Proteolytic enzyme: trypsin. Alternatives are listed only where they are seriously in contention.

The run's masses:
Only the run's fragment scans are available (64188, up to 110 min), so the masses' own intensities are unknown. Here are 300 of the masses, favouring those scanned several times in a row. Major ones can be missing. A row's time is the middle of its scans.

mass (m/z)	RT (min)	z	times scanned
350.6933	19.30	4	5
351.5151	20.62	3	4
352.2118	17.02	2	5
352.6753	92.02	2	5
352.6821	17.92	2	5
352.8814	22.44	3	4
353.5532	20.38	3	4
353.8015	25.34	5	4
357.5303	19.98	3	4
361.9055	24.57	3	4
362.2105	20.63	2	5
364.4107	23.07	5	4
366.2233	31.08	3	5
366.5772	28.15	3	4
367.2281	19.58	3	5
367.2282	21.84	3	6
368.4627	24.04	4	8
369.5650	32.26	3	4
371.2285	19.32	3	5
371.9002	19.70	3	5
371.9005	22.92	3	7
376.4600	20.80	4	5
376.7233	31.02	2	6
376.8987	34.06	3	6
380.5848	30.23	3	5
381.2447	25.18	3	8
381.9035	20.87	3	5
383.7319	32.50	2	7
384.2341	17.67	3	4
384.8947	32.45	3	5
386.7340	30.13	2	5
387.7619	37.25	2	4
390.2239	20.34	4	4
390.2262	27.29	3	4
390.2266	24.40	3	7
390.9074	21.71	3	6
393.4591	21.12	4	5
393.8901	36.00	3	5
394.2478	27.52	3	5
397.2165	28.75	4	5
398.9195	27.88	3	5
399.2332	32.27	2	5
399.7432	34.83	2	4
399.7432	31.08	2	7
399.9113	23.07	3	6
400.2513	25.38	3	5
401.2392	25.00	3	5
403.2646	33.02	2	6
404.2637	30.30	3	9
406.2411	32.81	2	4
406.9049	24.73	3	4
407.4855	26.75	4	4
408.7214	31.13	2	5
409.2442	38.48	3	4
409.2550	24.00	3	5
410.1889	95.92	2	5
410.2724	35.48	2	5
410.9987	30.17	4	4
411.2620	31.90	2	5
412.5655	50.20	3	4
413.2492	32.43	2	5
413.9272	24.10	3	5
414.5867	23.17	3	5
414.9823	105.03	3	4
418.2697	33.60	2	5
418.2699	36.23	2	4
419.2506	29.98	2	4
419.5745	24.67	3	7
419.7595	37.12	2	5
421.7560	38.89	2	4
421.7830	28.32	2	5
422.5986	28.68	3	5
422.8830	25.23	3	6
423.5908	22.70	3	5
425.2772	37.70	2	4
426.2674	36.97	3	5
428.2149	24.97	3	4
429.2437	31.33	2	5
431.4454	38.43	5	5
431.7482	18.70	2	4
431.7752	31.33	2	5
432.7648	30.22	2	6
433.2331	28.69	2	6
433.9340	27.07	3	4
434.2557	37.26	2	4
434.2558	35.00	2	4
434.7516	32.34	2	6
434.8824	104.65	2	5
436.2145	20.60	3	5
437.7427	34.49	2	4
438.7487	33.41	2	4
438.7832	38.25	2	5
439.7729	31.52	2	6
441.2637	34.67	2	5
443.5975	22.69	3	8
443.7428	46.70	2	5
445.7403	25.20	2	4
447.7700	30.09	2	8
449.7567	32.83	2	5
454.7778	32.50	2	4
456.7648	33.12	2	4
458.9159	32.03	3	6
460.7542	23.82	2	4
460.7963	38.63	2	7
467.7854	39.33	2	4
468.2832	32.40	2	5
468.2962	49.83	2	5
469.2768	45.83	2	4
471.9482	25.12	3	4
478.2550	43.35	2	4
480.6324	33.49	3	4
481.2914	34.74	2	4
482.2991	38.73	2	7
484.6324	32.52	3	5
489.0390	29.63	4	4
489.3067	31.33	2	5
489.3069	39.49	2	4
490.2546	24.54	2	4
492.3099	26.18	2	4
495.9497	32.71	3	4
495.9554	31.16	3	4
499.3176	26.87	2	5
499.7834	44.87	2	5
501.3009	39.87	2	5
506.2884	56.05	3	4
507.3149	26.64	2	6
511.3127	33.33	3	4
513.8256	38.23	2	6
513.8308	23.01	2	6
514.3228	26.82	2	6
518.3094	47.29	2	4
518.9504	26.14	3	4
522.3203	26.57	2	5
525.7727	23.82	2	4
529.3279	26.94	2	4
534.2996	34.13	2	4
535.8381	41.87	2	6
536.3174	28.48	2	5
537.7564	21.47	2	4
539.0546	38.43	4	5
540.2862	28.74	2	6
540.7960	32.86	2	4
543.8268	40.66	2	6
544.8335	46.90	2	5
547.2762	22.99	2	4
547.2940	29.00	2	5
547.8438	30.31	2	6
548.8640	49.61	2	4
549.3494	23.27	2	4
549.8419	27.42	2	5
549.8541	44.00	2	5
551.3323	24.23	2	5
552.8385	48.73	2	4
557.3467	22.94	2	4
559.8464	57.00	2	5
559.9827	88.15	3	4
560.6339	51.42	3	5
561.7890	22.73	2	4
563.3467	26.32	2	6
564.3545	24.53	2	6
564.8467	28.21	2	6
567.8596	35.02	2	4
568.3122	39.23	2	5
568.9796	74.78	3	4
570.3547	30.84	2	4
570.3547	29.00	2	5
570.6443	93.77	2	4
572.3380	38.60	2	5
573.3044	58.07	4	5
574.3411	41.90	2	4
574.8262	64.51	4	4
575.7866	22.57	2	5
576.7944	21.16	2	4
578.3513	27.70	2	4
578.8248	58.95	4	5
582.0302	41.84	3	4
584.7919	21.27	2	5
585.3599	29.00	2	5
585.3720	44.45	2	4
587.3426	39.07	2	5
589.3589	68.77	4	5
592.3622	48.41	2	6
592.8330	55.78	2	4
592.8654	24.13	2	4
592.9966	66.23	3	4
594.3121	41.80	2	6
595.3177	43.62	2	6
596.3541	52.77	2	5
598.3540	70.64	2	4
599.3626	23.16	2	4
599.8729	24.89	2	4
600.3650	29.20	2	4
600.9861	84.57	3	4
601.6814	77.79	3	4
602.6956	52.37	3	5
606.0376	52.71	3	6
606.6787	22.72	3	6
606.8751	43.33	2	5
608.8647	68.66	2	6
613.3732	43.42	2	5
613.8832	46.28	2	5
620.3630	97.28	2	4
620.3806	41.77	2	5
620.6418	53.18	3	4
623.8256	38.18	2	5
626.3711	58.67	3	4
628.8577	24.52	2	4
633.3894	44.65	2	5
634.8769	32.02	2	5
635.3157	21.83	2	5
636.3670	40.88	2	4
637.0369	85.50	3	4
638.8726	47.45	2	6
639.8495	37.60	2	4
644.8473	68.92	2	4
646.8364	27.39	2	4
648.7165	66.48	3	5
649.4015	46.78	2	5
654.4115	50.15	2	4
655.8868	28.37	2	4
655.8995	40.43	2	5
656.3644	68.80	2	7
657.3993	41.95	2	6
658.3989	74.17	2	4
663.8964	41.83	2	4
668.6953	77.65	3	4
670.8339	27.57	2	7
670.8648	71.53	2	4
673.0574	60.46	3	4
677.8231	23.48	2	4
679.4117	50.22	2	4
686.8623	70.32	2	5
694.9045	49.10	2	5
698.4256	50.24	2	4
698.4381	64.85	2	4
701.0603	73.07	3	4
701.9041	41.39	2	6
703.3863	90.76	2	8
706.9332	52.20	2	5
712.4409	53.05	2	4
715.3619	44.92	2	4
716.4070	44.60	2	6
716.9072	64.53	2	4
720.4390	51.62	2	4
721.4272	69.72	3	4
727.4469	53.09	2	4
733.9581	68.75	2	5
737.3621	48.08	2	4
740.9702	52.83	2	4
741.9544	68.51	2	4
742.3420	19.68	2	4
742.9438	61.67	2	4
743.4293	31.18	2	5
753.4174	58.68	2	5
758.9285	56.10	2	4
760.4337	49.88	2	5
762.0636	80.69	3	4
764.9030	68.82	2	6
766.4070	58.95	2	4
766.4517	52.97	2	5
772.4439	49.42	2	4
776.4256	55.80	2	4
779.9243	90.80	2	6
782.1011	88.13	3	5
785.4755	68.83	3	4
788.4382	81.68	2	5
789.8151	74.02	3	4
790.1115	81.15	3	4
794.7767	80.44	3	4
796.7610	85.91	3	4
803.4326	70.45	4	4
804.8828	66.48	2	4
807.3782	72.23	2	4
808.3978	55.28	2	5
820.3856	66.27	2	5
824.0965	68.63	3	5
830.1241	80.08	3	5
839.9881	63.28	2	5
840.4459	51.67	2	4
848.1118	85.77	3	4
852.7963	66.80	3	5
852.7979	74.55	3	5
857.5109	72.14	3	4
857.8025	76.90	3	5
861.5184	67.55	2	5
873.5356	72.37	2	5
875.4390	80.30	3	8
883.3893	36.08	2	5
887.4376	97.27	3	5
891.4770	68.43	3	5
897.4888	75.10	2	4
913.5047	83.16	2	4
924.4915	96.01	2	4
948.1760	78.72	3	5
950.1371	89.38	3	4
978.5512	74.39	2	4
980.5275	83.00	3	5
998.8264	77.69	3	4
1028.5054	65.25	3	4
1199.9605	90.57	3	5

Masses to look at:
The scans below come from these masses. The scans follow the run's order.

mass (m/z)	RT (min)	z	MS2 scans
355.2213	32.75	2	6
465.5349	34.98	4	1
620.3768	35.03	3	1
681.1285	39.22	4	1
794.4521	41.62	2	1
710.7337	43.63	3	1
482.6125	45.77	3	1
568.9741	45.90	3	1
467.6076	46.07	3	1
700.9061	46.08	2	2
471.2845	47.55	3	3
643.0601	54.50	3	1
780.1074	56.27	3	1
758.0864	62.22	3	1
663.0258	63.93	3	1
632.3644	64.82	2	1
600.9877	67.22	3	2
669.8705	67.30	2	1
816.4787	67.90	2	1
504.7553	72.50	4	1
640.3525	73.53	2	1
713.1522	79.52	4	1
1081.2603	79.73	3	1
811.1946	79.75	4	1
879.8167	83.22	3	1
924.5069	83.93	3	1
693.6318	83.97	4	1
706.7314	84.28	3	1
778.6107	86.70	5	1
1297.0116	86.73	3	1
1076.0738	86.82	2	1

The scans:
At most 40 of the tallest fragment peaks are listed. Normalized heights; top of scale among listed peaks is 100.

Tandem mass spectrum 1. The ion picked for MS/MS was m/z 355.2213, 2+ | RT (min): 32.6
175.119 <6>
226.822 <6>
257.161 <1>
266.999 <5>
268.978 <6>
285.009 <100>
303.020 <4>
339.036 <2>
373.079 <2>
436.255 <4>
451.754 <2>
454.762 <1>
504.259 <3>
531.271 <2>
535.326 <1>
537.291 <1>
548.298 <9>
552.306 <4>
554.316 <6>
What it could be: not identified

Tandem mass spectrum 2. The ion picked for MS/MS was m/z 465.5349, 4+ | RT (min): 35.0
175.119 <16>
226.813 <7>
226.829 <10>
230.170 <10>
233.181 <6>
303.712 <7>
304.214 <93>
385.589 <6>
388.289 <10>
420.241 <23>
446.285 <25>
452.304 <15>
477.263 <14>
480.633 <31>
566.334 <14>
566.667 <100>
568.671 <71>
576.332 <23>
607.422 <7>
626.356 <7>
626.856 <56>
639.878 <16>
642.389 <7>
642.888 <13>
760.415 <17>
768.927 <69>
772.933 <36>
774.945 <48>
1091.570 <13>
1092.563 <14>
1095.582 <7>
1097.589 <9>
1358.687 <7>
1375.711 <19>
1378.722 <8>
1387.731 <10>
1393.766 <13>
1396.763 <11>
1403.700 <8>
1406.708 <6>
What it could be: {"[+304.2071]-DGVEK[+304.2071]DK[+304.2071]R": 0.99}
Ions assigned: 304.21 is y2^2+ | 626.86 is b6^2+ | 480.63 is y7^3+ | 420.24 is b1 | 576.33 is b3 | 175.12 is y1 | 477.26 is b2 | 607.42 is y2 | 385.59 is y4^3+

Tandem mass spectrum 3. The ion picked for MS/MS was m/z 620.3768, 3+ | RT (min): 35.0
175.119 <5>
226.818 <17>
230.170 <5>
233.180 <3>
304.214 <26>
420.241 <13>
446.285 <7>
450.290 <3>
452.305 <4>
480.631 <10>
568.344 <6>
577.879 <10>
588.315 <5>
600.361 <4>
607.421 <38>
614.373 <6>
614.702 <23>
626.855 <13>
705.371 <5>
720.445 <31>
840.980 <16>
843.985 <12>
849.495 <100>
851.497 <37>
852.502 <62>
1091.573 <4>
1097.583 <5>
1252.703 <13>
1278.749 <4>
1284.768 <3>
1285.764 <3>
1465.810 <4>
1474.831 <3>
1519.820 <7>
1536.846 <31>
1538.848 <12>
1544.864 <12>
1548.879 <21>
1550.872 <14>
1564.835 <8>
The same neutral mass as scan 2, at another charge and at about the same time. Shared peaks include scan 2's b1, b6^2+, y1, y2, y2^2+ and y7^3+.
What it could be: {"[+304.2071]-DGVEK[+304.2071]DK[+304.2071]R": 0.98}
Ions assigned: 607.42 is y2 | 720.45 is y7^2+ | 304.21 is y2^2+ | 614.70 is p-NH3^3+ | 420.24 is b1 | 1252.70 is b6 | 626.86 is b6^2+ | 480.63 is y7^3+ | 577.88 is y4^2+ | 614.37 is p-H2O^3+ | 705.37 is b4 | 175.12 is y1

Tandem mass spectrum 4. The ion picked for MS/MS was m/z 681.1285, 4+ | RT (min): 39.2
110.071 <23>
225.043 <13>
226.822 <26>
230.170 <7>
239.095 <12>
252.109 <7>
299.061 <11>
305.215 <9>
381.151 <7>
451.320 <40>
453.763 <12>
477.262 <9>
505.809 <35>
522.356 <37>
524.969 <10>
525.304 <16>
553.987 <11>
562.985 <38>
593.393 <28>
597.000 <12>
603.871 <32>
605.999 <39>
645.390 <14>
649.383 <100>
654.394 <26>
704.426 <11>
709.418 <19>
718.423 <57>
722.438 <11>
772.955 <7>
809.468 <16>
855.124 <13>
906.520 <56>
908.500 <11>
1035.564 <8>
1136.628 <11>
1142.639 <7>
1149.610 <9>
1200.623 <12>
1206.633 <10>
What it could be: {"[+304.2071]-GDK[+304.2071]TPVTQHNEPSEAAK[+304.2071]": 0.99}
Ions assigned: 649.38 is DK[+304.2071]T internal | 718.42 is b8^2+ | 906.52 is y6 | 451.32 is y1 | 606.00 is b11^3+ | 562.99 is b10^3+ | 522.36 is y2 | 505.81 is b4^2+ | 603.87 is b6^2+ | 593.39 is y3 | 654.39 is b7^2+ | 110.07 is immonium H | 709.42 is b8-H2O^2+ | 809.47 is y5 | 525.30 is b9^3+ isotope | 645.39 is b7-H2O^2+ | 453.76 is y6^2+ | 704.43 is y4-H2O | 722.44 is y4 | 908.50 is b11^2+ | 524.97 is b9^3+ | 477.26 is b2 | 305.22 is whole tag | 1149.61 is y8 | 1035.56 is y7 | 252.11 is HN internal | 381.15 is HNE internal

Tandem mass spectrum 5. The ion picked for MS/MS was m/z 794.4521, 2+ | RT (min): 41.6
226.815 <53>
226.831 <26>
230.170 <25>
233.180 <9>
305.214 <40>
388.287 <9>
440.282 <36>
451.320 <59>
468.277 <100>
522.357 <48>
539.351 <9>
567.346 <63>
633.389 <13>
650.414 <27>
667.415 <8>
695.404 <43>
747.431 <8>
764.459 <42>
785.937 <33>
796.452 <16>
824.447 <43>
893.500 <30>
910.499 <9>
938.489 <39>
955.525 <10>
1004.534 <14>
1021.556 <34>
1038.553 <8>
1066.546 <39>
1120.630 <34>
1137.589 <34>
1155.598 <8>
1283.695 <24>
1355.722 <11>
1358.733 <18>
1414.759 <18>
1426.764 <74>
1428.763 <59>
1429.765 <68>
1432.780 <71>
What it could be: {"[+304.2071]-YVQENQAK[+304.2071]": 0.99}
Ions assigned: 468.28 is b1 | 567.35 is b2 | 451.32 is y1 | 522.36 is y2 | 695.40 is b3 | 824.45 is b4 | 764.46 is y4 | 305.21 is whole tag | 1066.55 is b6 | 938.49 is b5 | 440.28 is a1 | 1137.59 is b7 | 1021.56 is y6 | 1120.63 is y7 | 785.94 is p-NH3^2+ | 893.50 is y5 | 650.41 is y3 | 796.45 is a4 | 1004.53 is y6-NH3 | 633.39 is y3-NH3 | 539.35 is a2 | 910.50 is a5 | 747.43 is y4-NH3 | 1038.55 is a6 | 667.42 is a3

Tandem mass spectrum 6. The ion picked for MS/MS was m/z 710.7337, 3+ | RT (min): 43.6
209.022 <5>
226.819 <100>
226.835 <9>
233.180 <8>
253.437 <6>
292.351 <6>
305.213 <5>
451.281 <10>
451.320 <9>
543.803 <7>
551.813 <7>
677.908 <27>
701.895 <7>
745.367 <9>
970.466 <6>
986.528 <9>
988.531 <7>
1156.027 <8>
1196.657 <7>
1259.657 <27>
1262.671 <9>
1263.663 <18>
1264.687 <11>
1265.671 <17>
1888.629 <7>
What it could be: no reliable match

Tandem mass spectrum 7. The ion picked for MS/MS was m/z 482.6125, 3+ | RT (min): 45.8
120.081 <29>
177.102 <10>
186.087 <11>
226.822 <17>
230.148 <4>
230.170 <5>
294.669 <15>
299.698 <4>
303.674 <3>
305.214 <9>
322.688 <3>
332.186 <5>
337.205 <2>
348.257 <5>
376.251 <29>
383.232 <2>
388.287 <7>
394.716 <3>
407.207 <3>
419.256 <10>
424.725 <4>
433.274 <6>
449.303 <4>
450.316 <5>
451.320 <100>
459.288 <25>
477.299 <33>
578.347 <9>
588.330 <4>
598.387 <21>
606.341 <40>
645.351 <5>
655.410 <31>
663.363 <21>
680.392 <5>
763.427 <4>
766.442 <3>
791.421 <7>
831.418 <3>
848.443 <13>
What it could be: {"[+304.2071]-ATEGQGFK[+304.2071]": 0.99}
Ions assigned: 451.32 is y1 | 606.34 is b3 | 477.30 is b2 | 655.41 is y3 | 120.08 is immonium F | 376.25 is b1 | 459.29 is b2-H2O | 663.36 is b4 | 598.39 is y2 | 848.44 is b6 | 186.09 is GQ internal | 305.21 is whole tag | 578.35 is a3 | 791.42 is b5 | 348.26 is a1 | 645.35 is b4-H2O | 449.30 is a2 | 588.33 is b3-H2O | 299.70 is y2^2+ | 763.43 is a5 | 766.44 is y4-NH3 | 831.42 is b6-NH3

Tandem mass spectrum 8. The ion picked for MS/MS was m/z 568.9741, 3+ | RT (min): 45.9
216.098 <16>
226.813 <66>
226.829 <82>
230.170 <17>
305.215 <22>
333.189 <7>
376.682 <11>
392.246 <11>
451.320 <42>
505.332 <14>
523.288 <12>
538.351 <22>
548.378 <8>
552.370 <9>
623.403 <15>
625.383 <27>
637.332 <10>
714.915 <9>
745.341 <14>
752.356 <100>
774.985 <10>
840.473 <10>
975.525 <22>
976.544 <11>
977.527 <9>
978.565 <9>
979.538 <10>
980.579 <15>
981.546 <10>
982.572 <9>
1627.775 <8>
What it could be: {"[+304.2071]-SMNDISQSSK[+304.2071]": 0.99}
Ions assigned: 752.36 is b4 | 451.32 is y1 | 625.38 is y3 | 538.35 is y2 | 305.22 is whole tag | 523.29 is b2 | 392.25 is b1 | 840.47 is y5 | 637.33 is b3

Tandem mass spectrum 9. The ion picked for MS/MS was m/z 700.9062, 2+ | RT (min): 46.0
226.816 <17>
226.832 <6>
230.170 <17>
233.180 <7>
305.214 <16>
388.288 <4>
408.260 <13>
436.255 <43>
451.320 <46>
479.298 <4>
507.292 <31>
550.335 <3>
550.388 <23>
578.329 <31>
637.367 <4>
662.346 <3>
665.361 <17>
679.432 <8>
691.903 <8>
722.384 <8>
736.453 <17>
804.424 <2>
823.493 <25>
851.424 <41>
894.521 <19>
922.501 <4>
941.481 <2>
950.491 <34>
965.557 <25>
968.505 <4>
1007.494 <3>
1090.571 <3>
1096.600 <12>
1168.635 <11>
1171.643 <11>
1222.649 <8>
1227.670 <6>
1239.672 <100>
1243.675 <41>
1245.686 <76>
What it could be: {"[+304.2071]-SWSGEVK[+304.2071]": 0.30, "[+304.2071]-SWSEGVK[+304.2071]": 0.05}
The peaks leave doubt about the order of one residue pair.
Ions assigned under the best match: 451.32 is y1 | 851.42 is b5 | 950.49 is b6 | 578.33 is b2 | 823.49 is y5 | 550.39 is y2 | 736.45 is y4 | 665.36 is b3 | 305.21 is whole tag | 679.43 is y3 | 722.38 is b4 | 691.90 is p-H2O^2+ | 637.37 is a3 | 922.50 is a6 | 550.34 is a2

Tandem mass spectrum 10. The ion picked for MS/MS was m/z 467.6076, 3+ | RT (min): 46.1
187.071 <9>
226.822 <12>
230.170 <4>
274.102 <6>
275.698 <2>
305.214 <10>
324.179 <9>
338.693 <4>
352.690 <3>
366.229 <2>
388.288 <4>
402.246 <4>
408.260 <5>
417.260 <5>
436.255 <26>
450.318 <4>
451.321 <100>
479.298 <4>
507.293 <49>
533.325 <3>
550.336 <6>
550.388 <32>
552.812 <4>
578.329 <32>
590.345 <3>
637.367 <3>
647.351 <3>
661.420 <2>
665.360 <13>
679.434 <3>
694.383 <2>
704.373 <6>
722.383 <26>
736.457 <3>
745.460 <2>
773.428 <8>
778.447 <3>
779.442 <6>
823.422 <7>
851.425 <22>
What it could be: unknown

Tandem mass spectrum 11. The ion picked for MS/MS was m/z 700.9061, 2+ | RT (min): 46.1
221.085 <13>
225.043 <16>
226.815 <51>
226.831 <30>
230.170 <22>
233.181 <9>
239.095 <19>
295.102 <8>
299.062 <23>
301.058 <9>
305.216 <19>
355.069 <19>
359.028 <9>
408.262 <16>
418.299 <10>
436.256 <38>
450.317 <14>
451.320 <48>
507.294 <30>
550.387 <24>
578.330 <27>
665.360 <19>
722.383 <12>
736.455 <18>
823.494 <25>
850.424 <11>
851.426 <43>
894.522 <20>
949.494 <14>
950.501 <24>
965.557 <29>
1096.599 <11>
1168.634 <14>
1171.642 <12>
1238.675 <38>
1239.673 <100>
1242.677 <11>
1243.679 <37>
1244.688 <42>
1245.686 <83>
What it could be: {"[+304.2071]-SWSEGVK[+304.2071]": 0.40}
Ions assigned: 451.32 is y1 | 851.43 is b5 | 578.33 is b2 | 823.49 is y5 | 550.39 is y2 | 950.50 is b6 | 305.22 is whole tag | 665.36 is b3 | 736.46 is y4

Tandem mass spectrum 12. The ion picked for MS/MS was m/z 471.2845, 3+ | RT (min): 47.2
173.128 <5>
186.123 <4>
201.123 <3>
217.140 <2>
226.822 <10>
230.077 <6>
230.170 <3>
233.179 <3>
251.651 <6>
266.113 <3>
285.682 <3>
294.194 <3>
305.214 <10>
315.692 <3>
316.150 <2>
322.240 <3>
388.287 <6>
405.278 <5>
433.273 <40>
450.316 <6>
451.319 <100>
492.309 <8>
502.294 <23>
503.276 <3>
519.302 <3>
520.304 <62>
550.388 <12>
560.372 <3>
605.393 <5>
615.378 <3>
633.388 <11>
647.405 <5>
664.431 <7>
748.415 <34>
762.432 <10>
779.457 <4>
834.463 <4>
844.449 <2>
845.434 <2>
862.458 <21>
What it could be: {"[+304.2071]-QSLDNVK[+304.2071]": 0.99}
Ions assigned: 451.32 is y1 | 520.30 is b2 | 433.27 is b1 | 748.42 is b4 | 502.29 is b2-H2O | 862.46 is b5 | 550.39 is y2 | 633.39 is b3 | 305.21 is whole tag | 762.43 is y4-NH3 | 492.31 is a2 | 664.43 is y3 | 230.08 is DN internal | 605.39 is a3 | 647.41 is y3-NH3 | 405.28 is a1 | 173.13 is SL-CO internal | 779.46 is y4 | 834.46 is a5 | 503.28 is b2-NH3 | 615.38 is b3-H2O | 201.12 is SL internal | 844.45 is b5-H2O | 845.43 is b5-NH3 | 316.15 is SLD internal

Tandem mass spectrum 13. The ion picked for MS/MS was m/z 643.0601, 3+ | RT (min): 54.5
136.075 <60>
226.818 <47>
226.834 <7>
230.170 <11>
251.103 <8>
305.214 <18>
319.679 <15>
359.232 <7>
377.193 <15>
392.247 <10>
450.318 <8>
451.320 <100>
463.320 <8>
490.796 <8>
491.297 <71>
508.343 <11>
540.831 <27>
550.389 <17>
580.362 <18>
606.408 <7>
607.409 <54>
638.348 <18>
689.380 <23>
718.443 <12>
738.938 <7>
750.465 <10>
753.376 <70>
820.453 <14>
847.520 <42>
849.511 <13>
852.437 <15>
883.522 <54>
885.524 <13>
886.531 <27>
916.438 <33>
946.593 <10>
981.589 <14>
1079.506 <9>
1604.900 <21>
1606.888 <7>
What it could be: {"[+304.2071]-EK[+304.2071]DVPGIEK[+304.2071]": 0.99}
Ions assigned: 451.32 is y1 | 491.30 is b3^2+ | 847.52 is y5 | 540.83 is b4^2+ | 580.36 is y2 | 305.21 is whole tag | 981.59 is b3 | 750.47 is y4 | 946.59 is y6 | 738.94 is b8^2+
Probably mixed in: [+304.2071]-SVM[+15.9949]DYYNQGVK[+304.2071], 3+, precursor 643.34. Ions: 550.39 is y2 | 607.41 is y3 | 638.35 is b3 | 753.38 is b4 | 849.51 is y5 | 916.44 is b5 | 1079.51 is b6

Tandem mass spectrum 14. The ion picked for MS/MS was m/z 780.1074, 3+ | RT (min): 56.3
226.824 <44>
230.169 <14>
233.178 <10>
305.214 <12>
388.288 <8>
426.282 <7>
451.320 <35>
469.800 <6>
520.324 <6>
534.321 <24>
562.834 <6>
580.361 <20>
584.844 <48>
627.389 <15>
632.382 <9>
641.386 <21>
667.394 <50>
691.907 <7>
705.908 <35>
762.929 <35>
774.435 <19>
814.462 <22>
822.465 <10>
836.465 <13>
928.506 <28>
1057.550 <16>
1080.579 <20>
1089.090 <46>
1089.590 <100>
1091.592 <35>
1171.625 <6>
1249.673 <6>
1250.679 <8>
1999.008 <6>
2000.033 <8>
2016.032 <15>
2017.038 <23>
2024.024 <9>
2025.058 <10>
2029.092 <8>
What it could be: {"[+304.2071]-K[+304.2071]NSETLENFSEK[+304.2071]": 0.99}
Ions assigned: 667.39 is y3 | 584.84 is b5^2+ | 705.91 is b7^2+ | 451.32 is y1 | 762.93 is b8^2+ | 928.51 is y5 | 534.32 is b4^2+ | 814.46 is y4 | 641.39 is b6^2+ | 580.36 is y2 | 774.44 is p-NH3^3+ | 1057.55 is y6 | 836.47 is b9^2+ | 305.21 is whole tag | 632.38 is b6-H2O^2+ | 426.28 is b2^2+ | 469.80 is b3^2+

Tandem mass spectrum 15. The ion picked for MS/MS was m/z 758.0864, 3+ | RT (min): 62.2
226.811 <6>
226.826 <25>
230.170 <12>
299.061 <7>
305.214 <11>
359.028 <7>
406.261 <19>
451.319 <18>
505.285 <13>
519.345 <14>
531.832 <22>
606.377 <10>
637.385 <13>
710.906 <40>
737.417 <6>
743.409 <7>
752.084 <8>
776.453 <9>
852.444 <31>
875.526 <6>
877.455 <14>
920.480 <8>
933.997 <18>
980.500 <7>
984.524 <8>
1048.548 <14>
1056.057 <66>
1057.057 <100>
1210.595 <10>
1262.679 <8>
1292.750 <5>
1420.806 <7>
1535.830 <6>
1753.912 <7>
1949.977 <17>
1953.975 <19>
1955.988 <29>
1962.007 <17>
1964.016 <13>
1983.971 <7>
What it could be: {"[+304.2071]-TISMDQTEGLVRGEK[+304.2071]": 0.98}
Ions assigned: 710.91 is y10^2+ | 852.44 is b5 | 531.83 is y7^2+ | 406.26 is b1 | 451.32 is y1 | 934.00 is y14^2+ | 877.46 is y13^2+ | 519.35 is b2 | 637.39 is y3 | 305.21 is whole tag | 606.38 is b3 | 1210.60 is b8 | 776.45 is y4-NH3 | 752.08 is p-H2O^3+ | 1420.81 is y10 | 1753.91 is y13 | 980.50 is b6 | 1535.83 is y11 | 875.53 is y5-NH3 | 737.42 is b4 | 1292.75 is y9

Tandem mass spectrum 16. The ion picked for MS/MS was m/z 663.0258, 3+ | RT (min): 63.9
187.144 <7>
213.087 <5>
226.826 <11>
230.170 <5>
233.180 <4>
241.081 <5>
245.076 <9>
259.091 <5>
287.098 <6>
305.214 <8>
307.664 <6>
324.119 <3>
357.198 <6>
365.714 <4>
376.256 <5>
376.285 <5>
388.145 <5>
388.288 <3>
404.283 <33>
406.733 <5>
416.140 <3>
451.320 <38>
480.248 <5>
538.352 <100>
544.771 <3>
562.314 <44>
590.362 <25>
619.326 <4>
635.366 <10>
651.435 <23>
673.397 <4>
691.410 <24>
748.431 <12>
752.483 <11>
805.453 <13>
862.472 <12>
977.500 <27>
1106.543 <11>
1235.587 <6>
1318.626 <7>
What it could be: {"[+304.2071]-VWTGGGDEETLSK[+304.2071]": 0.99}
Ions assigned: 538.35 is y2 | 451.32 is y1 | 404.28 is b1 | 977.50 is b7 | 590.36 is b2 | 691.41 is b3 | 651.44 is y3 | 805.45 is b5 | 748.43 is b4 | 862.47 is b6 | 752.48 is y4 | 1106.54 is b8 | 245.08 is DE internal | 305.21 is whole tag | 1318.63 is b10-H2O | 287.10 is GGGD internal | 1235.59 is b9 | 376.29 is a1 | 241.08 is EE-H2O internal | 259.09 is EE internal | 673.40 is b3-H2O

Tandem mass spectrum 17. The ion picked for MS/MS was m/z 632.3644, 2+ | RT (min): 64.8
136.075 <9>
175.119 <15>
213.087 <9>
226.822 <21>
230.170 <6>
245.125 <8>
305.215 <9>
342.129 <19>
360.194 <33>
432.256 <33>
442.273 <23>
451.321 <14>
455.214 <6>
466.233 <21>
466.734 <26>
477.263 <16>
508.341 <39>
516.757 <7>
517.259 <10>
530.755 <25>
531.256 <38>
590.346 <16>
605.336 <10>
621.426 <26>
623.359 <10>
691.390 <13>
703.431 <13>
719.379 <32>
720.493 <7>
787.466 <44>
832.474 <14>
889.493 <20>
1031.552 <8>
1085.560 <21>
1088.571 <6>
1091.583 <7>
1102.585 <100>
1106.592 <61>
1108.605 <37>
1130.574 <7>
What it could be: {"[+304.2071]-GDLLEGISR": 0.99}
Ions assigned: 787.47 is y7 | 432.26 is y4 | 889.49 is b6 | 477.26 is b2 | 590.35 is b3 | 175.12 is y1 | 832.47 is b5 | 703.43 is b4 | 623.36 is p-H2O^2+ | 305.22 is whole tag | 245.13 is y2-NH3

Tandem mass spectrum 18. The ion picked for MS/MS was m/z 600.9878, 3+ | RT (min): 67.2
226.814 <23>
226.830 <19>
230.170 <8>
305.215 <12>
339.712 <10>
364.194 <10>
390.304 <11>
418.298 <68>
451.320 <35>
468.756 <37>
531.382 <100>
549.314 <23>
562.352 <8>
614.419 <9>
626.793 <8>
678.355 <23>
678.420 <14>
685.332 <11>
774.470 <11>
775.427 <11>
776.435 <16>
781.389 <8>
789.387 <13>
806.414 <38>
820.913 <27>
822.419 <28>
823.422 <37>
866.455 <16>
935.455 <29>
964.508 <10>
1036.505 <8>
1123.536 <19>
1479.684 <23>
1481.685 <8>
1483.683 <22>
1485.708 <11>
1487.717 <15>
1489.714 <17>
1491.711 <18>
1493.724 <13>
What it could be: {"[+304.2071]-LIM[+15.9949]STEQENFIR": 0.99}
Ions assigned: 531.38 is b2 | 418.30 is b1 | 806.41 is y6 | 935.46 is y7 | 678.36 is y5 | 549.31 is y4 | 1123.54 is y9 | 678.42 is b3 | 789.39 is y6-NH3 | 305.22 is whole tag | 390.30 is a1 | 614.42 is b3-CH4SO | 1036.51 is y8

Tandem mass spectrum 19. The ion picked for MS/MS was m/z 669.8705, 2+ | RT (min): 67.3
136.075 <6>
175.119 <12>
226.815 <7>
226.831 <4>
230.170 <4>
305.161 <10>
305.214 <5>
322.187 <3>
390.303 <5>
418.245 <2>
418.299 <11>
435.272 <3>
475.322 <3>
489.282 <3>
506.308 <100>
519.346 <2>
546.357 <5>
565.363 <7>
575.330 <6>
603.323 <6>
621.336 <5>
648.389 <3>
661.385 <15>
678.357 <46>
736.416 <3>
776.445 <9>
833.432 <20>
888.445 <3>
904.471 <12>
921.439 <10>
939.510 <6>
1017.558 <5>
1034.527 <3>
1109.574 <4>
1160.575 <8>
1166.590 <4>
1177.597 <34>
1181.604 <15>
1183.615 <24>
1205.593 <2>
What it could be: {"[+304.2071]-LGADGN[+0.9840]ALFR": 0.99}
Ions assigned: 506.31 is y4 | 678.36 is y6 | 833.43 is b6 | 661.39 is b4 | 904.47 is b7 | 175.12 is y1 | 418.30 is b1 | 921.44 is y9 | 305.16 is y2-NH3 | 390.30 is a1 | 305.21 is whole tag | 546.36 is b3 | 621.34 is y5 | 1017.56 is b8 | 435.27 is y3 | 322.19 is y2 | 475.32 is b2 | 489.28 is y4-NH3 | 418.25 is y3-NH3

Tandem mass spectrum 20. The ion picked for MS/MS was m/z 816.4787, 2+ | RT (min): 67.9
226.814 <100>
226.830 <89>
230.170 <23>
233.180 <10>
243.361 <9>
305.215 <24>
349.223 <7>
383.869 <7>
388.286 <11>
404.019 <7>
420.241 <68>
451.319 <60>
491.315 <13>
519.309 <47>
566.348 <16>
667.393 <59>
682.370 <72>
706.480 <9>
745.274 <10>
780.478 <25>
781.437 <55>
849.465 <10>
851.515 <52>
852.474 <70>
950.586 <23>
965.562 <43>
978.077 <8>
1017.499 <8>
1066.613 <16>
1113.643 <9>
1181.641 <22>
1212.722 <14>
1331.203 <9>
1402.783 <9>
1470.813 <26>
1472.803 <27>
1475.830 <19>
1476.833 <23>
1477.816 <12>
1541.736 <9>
What it could be: {"[+304.2071]-DVYVAITDK[+304.2071]": 0.99}
Ions assigned: 682.37 is b3 | 852.47 is b5 | 420.24 is b1 | 451.32 is y1 | 667.39 is y3 | 781.44 is b4 | 851.52 is y5 | 519.31 is b2 | 965.56 is b6 | 780.48 is y4 | 305.22 is whole tag | 950.59 is y6 | 1181.64 is b8 | 566.35 is y2 | 1066.61 is b7 | 1212.72 is y8 | 491.32 is a2 | 1113.64 is y7

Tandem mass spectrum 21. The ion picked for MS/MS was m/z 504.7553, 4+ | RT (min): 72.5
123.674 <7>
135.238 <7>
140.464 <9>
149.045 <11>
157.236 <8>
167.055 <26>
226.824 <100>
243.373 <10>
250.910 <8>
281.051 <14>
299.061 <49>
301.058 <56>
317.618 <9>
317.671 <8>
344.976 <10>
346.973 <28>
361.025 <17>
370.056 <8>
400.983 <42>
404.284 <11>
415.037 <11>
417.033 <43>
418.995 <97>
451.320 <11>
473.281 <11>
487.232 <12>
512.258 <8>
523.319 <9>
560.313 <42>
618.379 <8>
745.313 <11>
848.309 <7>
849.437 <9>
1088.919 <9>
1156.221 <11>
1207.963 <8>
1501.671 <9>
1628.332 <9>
What it could be: unassigned

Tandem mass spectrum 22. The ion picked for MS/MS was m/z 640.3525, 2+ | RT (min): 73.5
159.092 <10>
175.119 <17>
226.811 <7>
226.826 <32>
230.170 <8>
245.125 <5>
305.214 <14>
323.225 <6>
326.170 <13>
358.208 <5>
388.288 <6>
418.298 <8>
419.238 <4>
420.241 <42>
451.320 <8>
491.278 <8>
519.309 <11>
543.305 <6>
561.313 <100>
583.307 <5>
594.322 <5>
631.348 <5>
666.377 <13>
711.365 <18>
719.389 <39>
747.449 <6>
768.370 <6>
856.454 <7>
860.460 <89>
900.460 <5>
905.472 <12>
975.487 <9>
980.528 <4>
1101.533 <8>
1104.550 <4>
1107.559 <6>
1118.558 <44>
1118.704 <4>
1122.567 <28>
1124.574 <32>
What it could be: {"[+304.2071]-N[+0.9840]AIDWLSR": 0.98}
Ions assigned: 561.31 is y4 | 860.46 is y7 | 420.24 is b1 | 719.39 is b4 | 175.12 is y1 | 305.21 is whole tag | 905.47 is b5 | 159.09 is immonium W | 491.28 is b2 | 543.31 is y4-H2O | 358.21 is y3-NH3 | 631.35 is p-H2O^2+ | 245.13 is y2-NH3

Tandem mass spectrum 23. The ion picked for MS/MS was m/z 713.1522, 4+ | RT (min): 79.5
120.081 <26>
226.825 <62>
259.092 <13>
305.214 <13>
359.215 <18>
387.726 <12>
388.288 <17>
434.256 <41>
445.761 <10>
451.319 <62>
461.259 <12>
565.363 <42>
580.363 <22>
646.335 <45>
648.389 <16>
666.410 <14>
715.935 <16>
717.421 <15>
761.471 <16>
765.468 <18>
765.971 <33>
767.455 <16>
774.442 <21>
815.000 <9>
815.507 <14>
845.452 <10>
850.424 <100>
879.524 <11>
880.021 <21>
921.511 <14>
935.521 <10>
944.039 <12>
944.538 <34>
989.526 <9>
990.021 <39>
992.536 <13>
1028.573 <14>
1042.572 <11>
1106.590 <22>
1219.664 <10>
What it could be: {"[+304.2071]-EPDFGIEEVVIRPTPVTTNK[+304.2071]": 0.99}
Ions assigned: 850.42 is b5 | 451.32 is y1 | 646.34 is b3 | 565.36 is y2 | 434.26 is b1 | 765.97 is y11^2+ isotope | 120.08 is immonium F | 880.02 is y13^2+ isotope | 765.47 is y11^2+ | 715.94 is y10^2+ | 767.46 is y4 | 666.41 is y3 | 815.51 is y12^2+ isotope | 305.21 is whole tag | 259.09 is EE internal | 992.54 is b15^2+ | 944.04 is y14^2+ | 879.52 is y13^2+ | 815.00 is y12^2+
Probably mixed in: [+304.2071]-ETLLESELFGHEK[+304.2071], 3+, precursor 714.06. Ions: 580.36 is y2 | 648.39 is b3 | 717.42 is y3 | 761.47 is b4 | 774.44 is y4 | 921.51 is y5 | 1106.59 is b7 | 1219.66 is b8

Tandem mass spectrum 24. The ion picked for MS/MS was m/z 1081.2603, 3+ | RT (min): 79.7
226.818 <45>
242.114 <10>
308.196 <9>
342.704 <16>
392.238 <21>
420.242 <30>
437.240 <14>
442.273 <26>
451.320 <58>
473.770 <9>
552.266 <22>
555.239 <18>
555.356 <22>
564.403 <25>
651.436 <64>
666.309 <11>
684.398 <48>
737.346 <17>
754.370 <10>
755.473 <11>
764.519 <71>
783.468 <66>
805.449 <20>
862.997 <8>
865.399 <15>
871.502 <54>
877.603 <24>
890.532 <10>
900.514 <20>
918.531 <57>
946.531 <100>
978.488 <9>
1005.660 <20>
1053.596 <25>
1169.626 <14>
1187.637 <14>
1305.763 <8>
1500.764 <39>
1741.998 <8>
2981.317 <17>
What it could be: {"[+304.2071]-HIEVYPGSPTDPPLEDNAQILSIK[+304.2071]": 0.99}
Ions assigned: 946.53 is b5 | 764.52 is y4 | 783.47 is b4 | 651.44 is y3 | 451.32 is y1 | 918.53 is a5 | 871.50 is y13^2+ | 684.40 is b3 | 1500.76 is b11 | 442.27 is b1 | 564.40 is y2 | 877.60 is y5 | 552.27 is PPLED internal | 555.36 is b2 | 392.24 is b4^2+ | 1005.66 is y6 | 555.24 is PGSPTD internal | 342.70 is b3^2+ | 437.24 is PPLE internal | 1169.63 is b8-H2O | 1187.64 is b8 | 755.47 is a4 | 666.31 is PPLEDN internal | 242.11 is PGS internal | 308.20 is PPL internal | 473.77 is b5^2+ | 1742.00 is y13 | 863.00 is y13-NH3^2+ | 1305.76 is y9

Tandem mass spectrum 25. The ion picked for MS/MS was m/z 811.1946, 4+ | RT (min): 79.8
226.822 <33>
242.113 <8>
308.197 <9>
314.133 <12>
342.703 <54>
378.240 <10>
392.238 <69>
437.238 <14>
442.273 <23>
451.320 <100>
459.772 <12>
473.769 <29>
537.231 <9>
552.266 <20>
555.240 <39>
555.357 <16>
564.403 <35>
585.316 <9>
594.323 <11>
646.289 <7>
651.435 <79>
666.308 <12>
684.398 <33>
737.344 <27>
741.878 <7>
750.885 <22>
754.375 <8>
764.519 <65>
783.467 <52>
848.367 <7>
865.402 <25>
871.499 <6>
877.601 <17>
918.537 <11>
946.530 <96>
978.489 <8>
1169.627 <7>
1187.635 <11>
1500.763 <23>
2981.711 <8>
Same neutral mass as scan 24, in a different charge state and at about the same time. The peaks in common include that scan's b8, b11, y1, y2, y3, y4, y5 and y13^2+.
What it could be: {"[+304.2071]-HIEVYPGSPTDPPLEDNAQILSIK[+304.2071]": 0.99}
Ions assigned: 451.32 is y1 | 946.53 is b5 | 651.44 is y3 | 392.24 is b4^2+ | 764.52 is y4 | 342.70 is b3^2+ | 783.47 is b4 | 555.24 is PGSPTD internal | 564.40 is y2 | 684.40 is b3 | 473.77 is b5^2+ | 1500.76 is b11 | 442.27 is b1 | 750.89 is b11^2+ | 552.27 is PPLED internal | 877.60 is y5 | 555.36 is b2 | 437.24 is PPLE internal | 666.31 is PPLEDN internal | 314.13 is PTD internal | 1187.64 is b8 | 918.54 is a5 | 594.32 is b8^2+ | 308.20 is PPL internal | 585.32 is b8-H2O^2+ | 242.11 is PGS internal | 1169.63 is b8-H2O | 741.88 is b11-H2O^2+ | 871.50 is y13^2+

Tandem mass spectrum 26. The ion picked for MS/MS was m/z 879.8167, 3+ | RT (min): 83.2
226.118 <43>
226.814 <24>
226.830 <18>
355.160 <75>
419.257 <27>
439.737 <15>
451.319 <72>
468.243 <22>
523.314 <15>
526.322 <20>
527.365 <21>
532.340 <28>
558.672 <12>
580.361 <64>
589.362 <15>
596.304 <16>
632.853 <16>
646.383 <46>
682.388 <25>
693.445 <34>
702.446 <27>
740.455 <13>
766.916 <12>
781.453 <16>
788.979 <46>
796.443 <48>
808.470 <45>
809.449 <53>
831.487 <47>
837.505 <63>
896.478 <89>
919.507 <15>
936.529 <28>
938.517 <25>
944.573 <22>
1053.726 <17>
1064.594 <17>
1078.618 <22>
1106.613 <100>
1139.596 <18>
What it could be: {"[+304.2071]-NLNYSPLPQELQQDLEK[+304.2071]": 0.99}
Ions assigned: 1106.61 is b7 | 896.48 is b5 | 355.16 is PQE internal | 451.32 is y1 | 580.36 is y2 | 809.45 is b4 | 646.38 is b3 | 808.47 is y4 | 226.12 is PQ internal | 693.45 is y3 | 936.53 is y5 | 532.34 is b2 | 419.26 is b1 | 1078.62 is a7 | 468.24 is LPQE internal | 1064.59 is y6 | 596.30 is PQELQ internal | 781.45 is a4 | 919.51 is y5-NH3

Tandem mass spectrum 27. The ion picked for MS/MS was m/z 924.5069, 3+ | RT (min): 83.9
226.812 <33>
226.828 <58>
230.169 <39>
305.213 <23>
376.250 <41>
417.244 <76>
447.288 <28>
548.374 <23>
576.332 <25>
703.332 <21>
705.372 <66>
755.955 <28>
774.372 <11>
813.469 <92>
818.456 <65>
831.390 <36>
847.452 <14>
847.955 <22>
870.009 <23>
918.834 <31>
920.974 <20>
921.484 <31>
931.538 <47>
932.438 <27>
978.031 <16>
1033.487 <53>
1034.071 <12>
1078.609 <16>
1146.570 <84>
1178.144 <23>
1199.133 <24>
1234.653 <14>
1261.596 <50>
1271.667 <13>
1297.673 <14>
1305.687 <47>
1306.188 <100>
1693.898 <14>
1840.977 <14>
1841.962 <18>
What it could be: {"[+304.2071]-AAEELIFK[+304.2071]DITTGAGNDIER": 0.99}
Ions assigned: 813.47 is b9^2+ | 1146.57 is y11 | 417.24 is y3 | 705.37 is b4 | 818.46 is b5 | 1033.49 is y10 | 1261.60 is y12 | 931.54 is b6 | 376.25 is b1 | 831.39 is y8 | 918.83 is p-NH3^3+ | 447.29 is b2 | 755.96 is b8^2+ | 932.44 is y9 | 576.33 is b3 | 870.01 is b10^2+ | 305.21 is whole tag | 1178.14 is b17^2+ | 847.96 is y13^2+ isotope | 703.33 is y6 | 1078.61 is b7 | 1693.90 is y13 | 847.45 is y13^2+ | 1840.98 is y14 | 1034.07 is y16^2+ | 774.37 is y7

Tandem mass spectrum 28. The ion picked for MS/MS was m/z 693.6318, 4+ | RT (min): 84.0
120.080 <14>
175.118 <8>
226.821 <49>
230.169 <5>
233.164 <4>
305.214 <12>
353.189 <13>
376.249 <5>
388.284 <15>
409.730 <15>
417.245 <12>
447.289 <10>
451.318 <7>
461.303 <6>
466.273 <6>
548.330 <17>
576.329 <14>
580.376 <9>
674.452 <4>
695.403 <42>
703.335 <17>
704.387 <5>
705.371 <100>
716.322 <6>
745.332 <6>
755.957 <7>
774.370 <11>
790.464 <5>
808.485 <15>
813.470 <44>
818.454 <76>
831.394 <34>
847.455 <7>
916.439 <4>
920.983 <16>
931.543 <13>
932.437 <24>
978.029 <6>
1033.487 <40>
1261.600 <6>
The same neutral mass as scan 27, at another charge and at about the same time. Recurring here: that scan's y3, y6, y7, y8, y9, y10, y12 and y13^2+.
What it could be: {"[+304.2071]-AAEELIFK[+304.2071]DITTGAGNDIER": 0.99}
Ions assigned: 705.37 is b4 | 818.45 is b5 | 813.47 is b9^2+ | 695.40 is FK[+304.2071]D internal | 1033.49 is y10 | 831.39 is y8 | 932.44 is y9 | 703.34 is y6 | 548.33 is a3 | 920.98 is y14^2+ | 808.49 is IFK[+304.2071]D internal | 120.08 is immonium F | 576.33 is b3 | 931.54 is b6 | 417.25 is y3 | 305.21 is whole tag | 774.37 is y7 | 447.29 is b2 | 580.38 is FK[+304.2071] internal | 175.12 is y1 | 755.96 is b8^2+ | 847.46 is y13^2+ | 1261.60 is y12 | 376.25 is b1 | 790.46 is a5

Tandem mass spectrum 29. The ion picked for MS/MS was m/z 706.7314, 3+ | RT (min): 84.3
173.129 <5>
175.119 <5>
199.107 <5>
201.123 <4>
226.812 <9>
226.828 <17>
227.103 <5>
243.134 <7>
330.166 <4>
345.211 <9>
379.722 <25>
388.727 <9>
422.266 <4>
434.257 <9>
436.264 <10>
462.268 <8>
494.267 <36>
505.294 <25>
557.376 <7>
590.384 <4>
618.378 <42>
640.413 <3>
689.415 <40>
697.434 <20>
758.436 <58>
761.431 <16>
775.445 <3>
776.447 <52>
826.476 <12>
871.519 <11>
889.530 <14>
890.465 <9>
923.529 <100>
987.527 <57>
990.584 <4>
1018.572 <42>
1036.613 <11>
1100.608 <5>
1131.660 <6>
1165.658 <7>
What it could be: {"[+304.2071]-EALASLELPEGM[+15.9949]GLIVR": 0.99}
Ions assigned: 923.53 is y9-CH4SO | 758.44 is b5-H2O | 987.53 is y9 | 776.45 is b5 | 1018.57 is b7 | 618.38 is b3 | 689.42 is b4 | 494.27 is y9^2+ | 505.29 is b2 | 697.43 is y7-CH4SO | 761.43 is y7 | 889.53 is b6 | 826.48 is y8-CH4SO | 871.52 is b6-H2O | 1036.61 is y10-CH4SO | 434.26 is b1 | 462.27 is y9-CH4SO^2+ | 1165.66 is y11-CH4SO | 243.13 is LE internal | 557.38 is y5 | 1131.66 is b8 | 173.13 is SL-CO internal | 1100.61 is y10 | 199.11 is PE-CO internal | 227.10 is PE internal | 175.12 is y1 | 330.17 is SLE internal | 201.12 is SL internal | 990.58 is a7 | 590.38 is a3 | 640.41 is y6-CH4SO

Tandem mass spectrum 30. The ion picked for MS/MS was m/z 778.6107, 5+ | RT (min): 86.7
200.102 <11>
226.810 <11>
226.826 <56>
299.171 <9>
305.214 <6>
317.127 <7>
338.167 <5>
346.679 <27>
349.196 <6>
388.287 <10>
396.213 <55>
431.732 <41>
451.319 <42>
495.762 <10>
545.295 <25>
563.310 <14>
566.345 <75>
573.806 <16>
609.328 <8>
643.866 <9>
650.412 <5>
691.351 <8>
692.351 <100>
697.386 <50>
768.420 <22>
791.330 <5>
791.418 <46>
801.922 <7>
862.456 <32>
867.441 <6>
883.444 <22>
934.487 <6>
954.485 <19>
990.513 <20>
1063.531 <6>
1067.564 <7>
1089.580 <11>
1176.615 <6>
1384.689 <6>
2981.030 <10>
What it could be: {"[+304.2071]-GSNEVAQVGAISANNDK[+304.2071]EIGQMLADAMDK[+304.2071]": 0.99}
Ions assigned: 692.35 is b4 | 566.35 is y2 | 697.39 is y3 | 791.42 is b5 | 451.32 is y1 | 862.46 is b6 | 545.30 is b3-H2O | 768.42 is y4 | 883.44 is y5 | 990.51 is b7 | 954.49 is y6 | 563.31 is b3 | 1089.58 is b8 | 200.10 is AQ internal | 299.17 is VAQ internal | 317.13 is GQM internal | 1067.56 is y7 | 349.20 is y3^2+ | 305.21 is whole tag

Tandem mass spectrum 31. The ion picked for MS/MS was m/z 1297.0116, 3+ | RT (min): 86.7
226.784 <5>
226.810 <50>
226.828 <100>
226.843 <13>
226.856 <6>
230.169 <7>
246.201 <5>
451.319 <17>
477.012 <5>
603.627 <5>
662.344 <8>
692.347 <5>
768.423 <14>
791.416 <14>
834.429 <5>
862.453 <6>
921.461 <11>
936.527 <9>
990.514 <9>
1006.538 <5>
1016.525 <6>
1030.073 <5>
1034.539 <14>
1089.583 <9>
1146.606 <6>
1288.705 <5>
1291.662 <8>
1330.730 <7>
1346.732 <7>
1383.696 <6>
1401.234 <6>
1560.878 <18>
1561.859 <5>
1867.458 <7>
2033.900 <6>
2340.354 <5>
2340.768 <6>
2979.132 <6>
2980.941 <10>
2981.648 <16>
The same neutral mass as scan 30, at another charge and at about the same time. Recurring here: scan 30's b4, b5, b6, b7, b8, y1 and y4.
What it could be: {"[+304.2071]-GSNEVAQVGAISANNDK[+304.2071]EIGQMLADAMDK[+304.2071]": 0.90}
Ions assigned: 451.32 is y1 | 768.42 is y4 | 791.42 is b5 | 1089.58 is b8 | 990.51 is b7 | 1330.73 is b11 | 862.45 is b6 | 1383.70 is y10 | 1146.61 is b9 | 692.35 is b4
Probably mixed in: [+304.2071]-NAGDTASIPTIEAILNEEK[+304.2071], 2+, precursor 1297.71. Ions: 662.34 is b4 | 834.43 is b6 | 921.46 is b7 | 936.53 is y5 | 1034.54 is b8 | 1560.88 is y11

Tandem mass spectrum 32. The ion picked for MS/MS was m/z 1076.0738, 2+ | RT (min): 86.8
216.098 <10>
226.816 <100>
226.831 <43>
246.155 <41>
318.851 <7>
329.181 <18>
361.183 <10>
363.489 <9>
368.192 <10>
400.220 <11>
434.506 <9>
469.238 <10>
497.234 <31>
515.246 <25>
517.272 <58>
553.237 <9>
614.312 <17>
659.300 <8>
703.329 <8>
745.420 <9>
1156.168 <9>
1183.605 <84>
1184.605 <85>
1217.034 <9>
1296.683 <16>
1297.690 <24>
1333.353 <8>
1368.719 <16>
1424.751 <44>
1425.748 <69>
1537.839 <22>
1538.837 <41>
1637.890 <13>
What it could be: {"TGGLADVIGALPAAQIADGVDAR": 0.99}
Ions assigned: 1184.61 is y12 isotope | 1183.61 is y12 | 1425.75 is y15 isotope | 517.27 is y5 | 1424.75 is y15 | 246.16 is y2 | 497.23 is b6-H2O | 515.25 is b6 | 1297.69 is y13 isotope | 1537.84 is y16 | 329.18 is b4 | 614.31 is b7 | 1296.68 is y13 | 400.22 is b5 | 216.10 is b3 | 368.19 is PAAQ internal | 361.18 is y3 | 703.33 is y7

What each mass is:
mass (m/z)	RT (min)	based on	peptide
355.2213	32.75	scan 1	unknown
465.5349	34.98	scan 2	[+304.2071]-DGVEK[+304.2071]DK[+304.2071]R
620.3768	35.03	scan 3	[+304.2071]-DGVEK[+304.2071]DK[+304.2071]R
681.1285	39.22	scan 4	[+304.2071]-GDK[+304.2071]TPVTQHNEPSEAAK[+304.2071]
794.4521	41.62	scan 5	[+304.2071]-YVQENQAK[+304.2071]
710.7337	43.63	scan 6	unknown
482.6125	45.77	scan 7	[+304.2071]-ATEGQGFK[+304.2071]
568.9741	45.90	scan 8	[+304.2071]-SMNDISQSSK[+304.2071]
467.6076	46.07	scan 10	unknown
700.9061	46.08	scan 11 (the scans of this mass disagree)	[+304.2071]-SWSEGVK[+304.2071] (only a guess)
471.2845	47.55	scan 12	[+304.2071]-QSLDNVK[+304.2071]
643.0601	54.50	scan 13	[+304.2071]-EK[+304.2071]DVPGIEK[+304.2071]
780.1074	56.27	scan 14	[+304.2071]-K[+304.2071]NSETLENFSEK[+304.2071]
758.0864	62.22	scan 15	[+304.2071]-TISMDQTEGLVRGEK[+304.2071]
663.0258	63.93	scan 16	[+304.2071]-VWTGGGDEETLSK[+304.2071]
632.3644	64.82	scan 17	[+304.2071]-GDLLEGISR
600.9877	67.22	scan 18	[+304.2071]-LIM[+15.9949]STEQENFIR
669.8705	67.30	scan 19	[+304.2071]-LGADGN[+0.9840]ALFR
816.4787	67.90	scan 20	[+304.2071]-DVYVAITDK[+304.2071]
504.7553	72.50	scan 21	unknown
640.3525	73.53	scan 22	[+304.2071]-N[+0.9840]AIDWLSR
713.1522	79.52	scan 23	[+304.2071]-EPDFGIEEVVIRPTPVTTNK[+304.2071]
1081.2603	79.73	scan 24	[+304.2071]-HIEVYPGSPTDPPLEDNAQILSIK[+304.2071]
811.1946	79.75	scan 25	[+304.2071]-HIEVYPGSPTDPPLEDNAQILSIK[+304.2071]
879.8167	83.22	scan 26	[+304.2071]-NLNYSPLPQELQQDLEK[+304.2071]
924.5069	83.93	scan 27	[+304.2071]-AAEELIFK[+304.2071]DITTGAGNDIER
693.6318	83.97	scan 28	[+304.2071]-AAEELIFK[+304.2071]DITTGAGNDIER
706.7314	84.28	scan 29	[+304.2071]-EALASLELPEGM[+15.9949]GLIVR
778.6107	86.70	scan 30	[+304.2071]-GSNEVAQVGAISANNDK[+304.2071]EIGQMLADAMDK[+304.2071]
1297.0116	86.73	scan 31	[+304.2071]-GSNEVAQVGAISANNDK[+304.2071]EIGQMLADAMDK[+304.2071]
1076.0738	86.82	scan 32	TGGLADVIGALPAAQIADGVDAR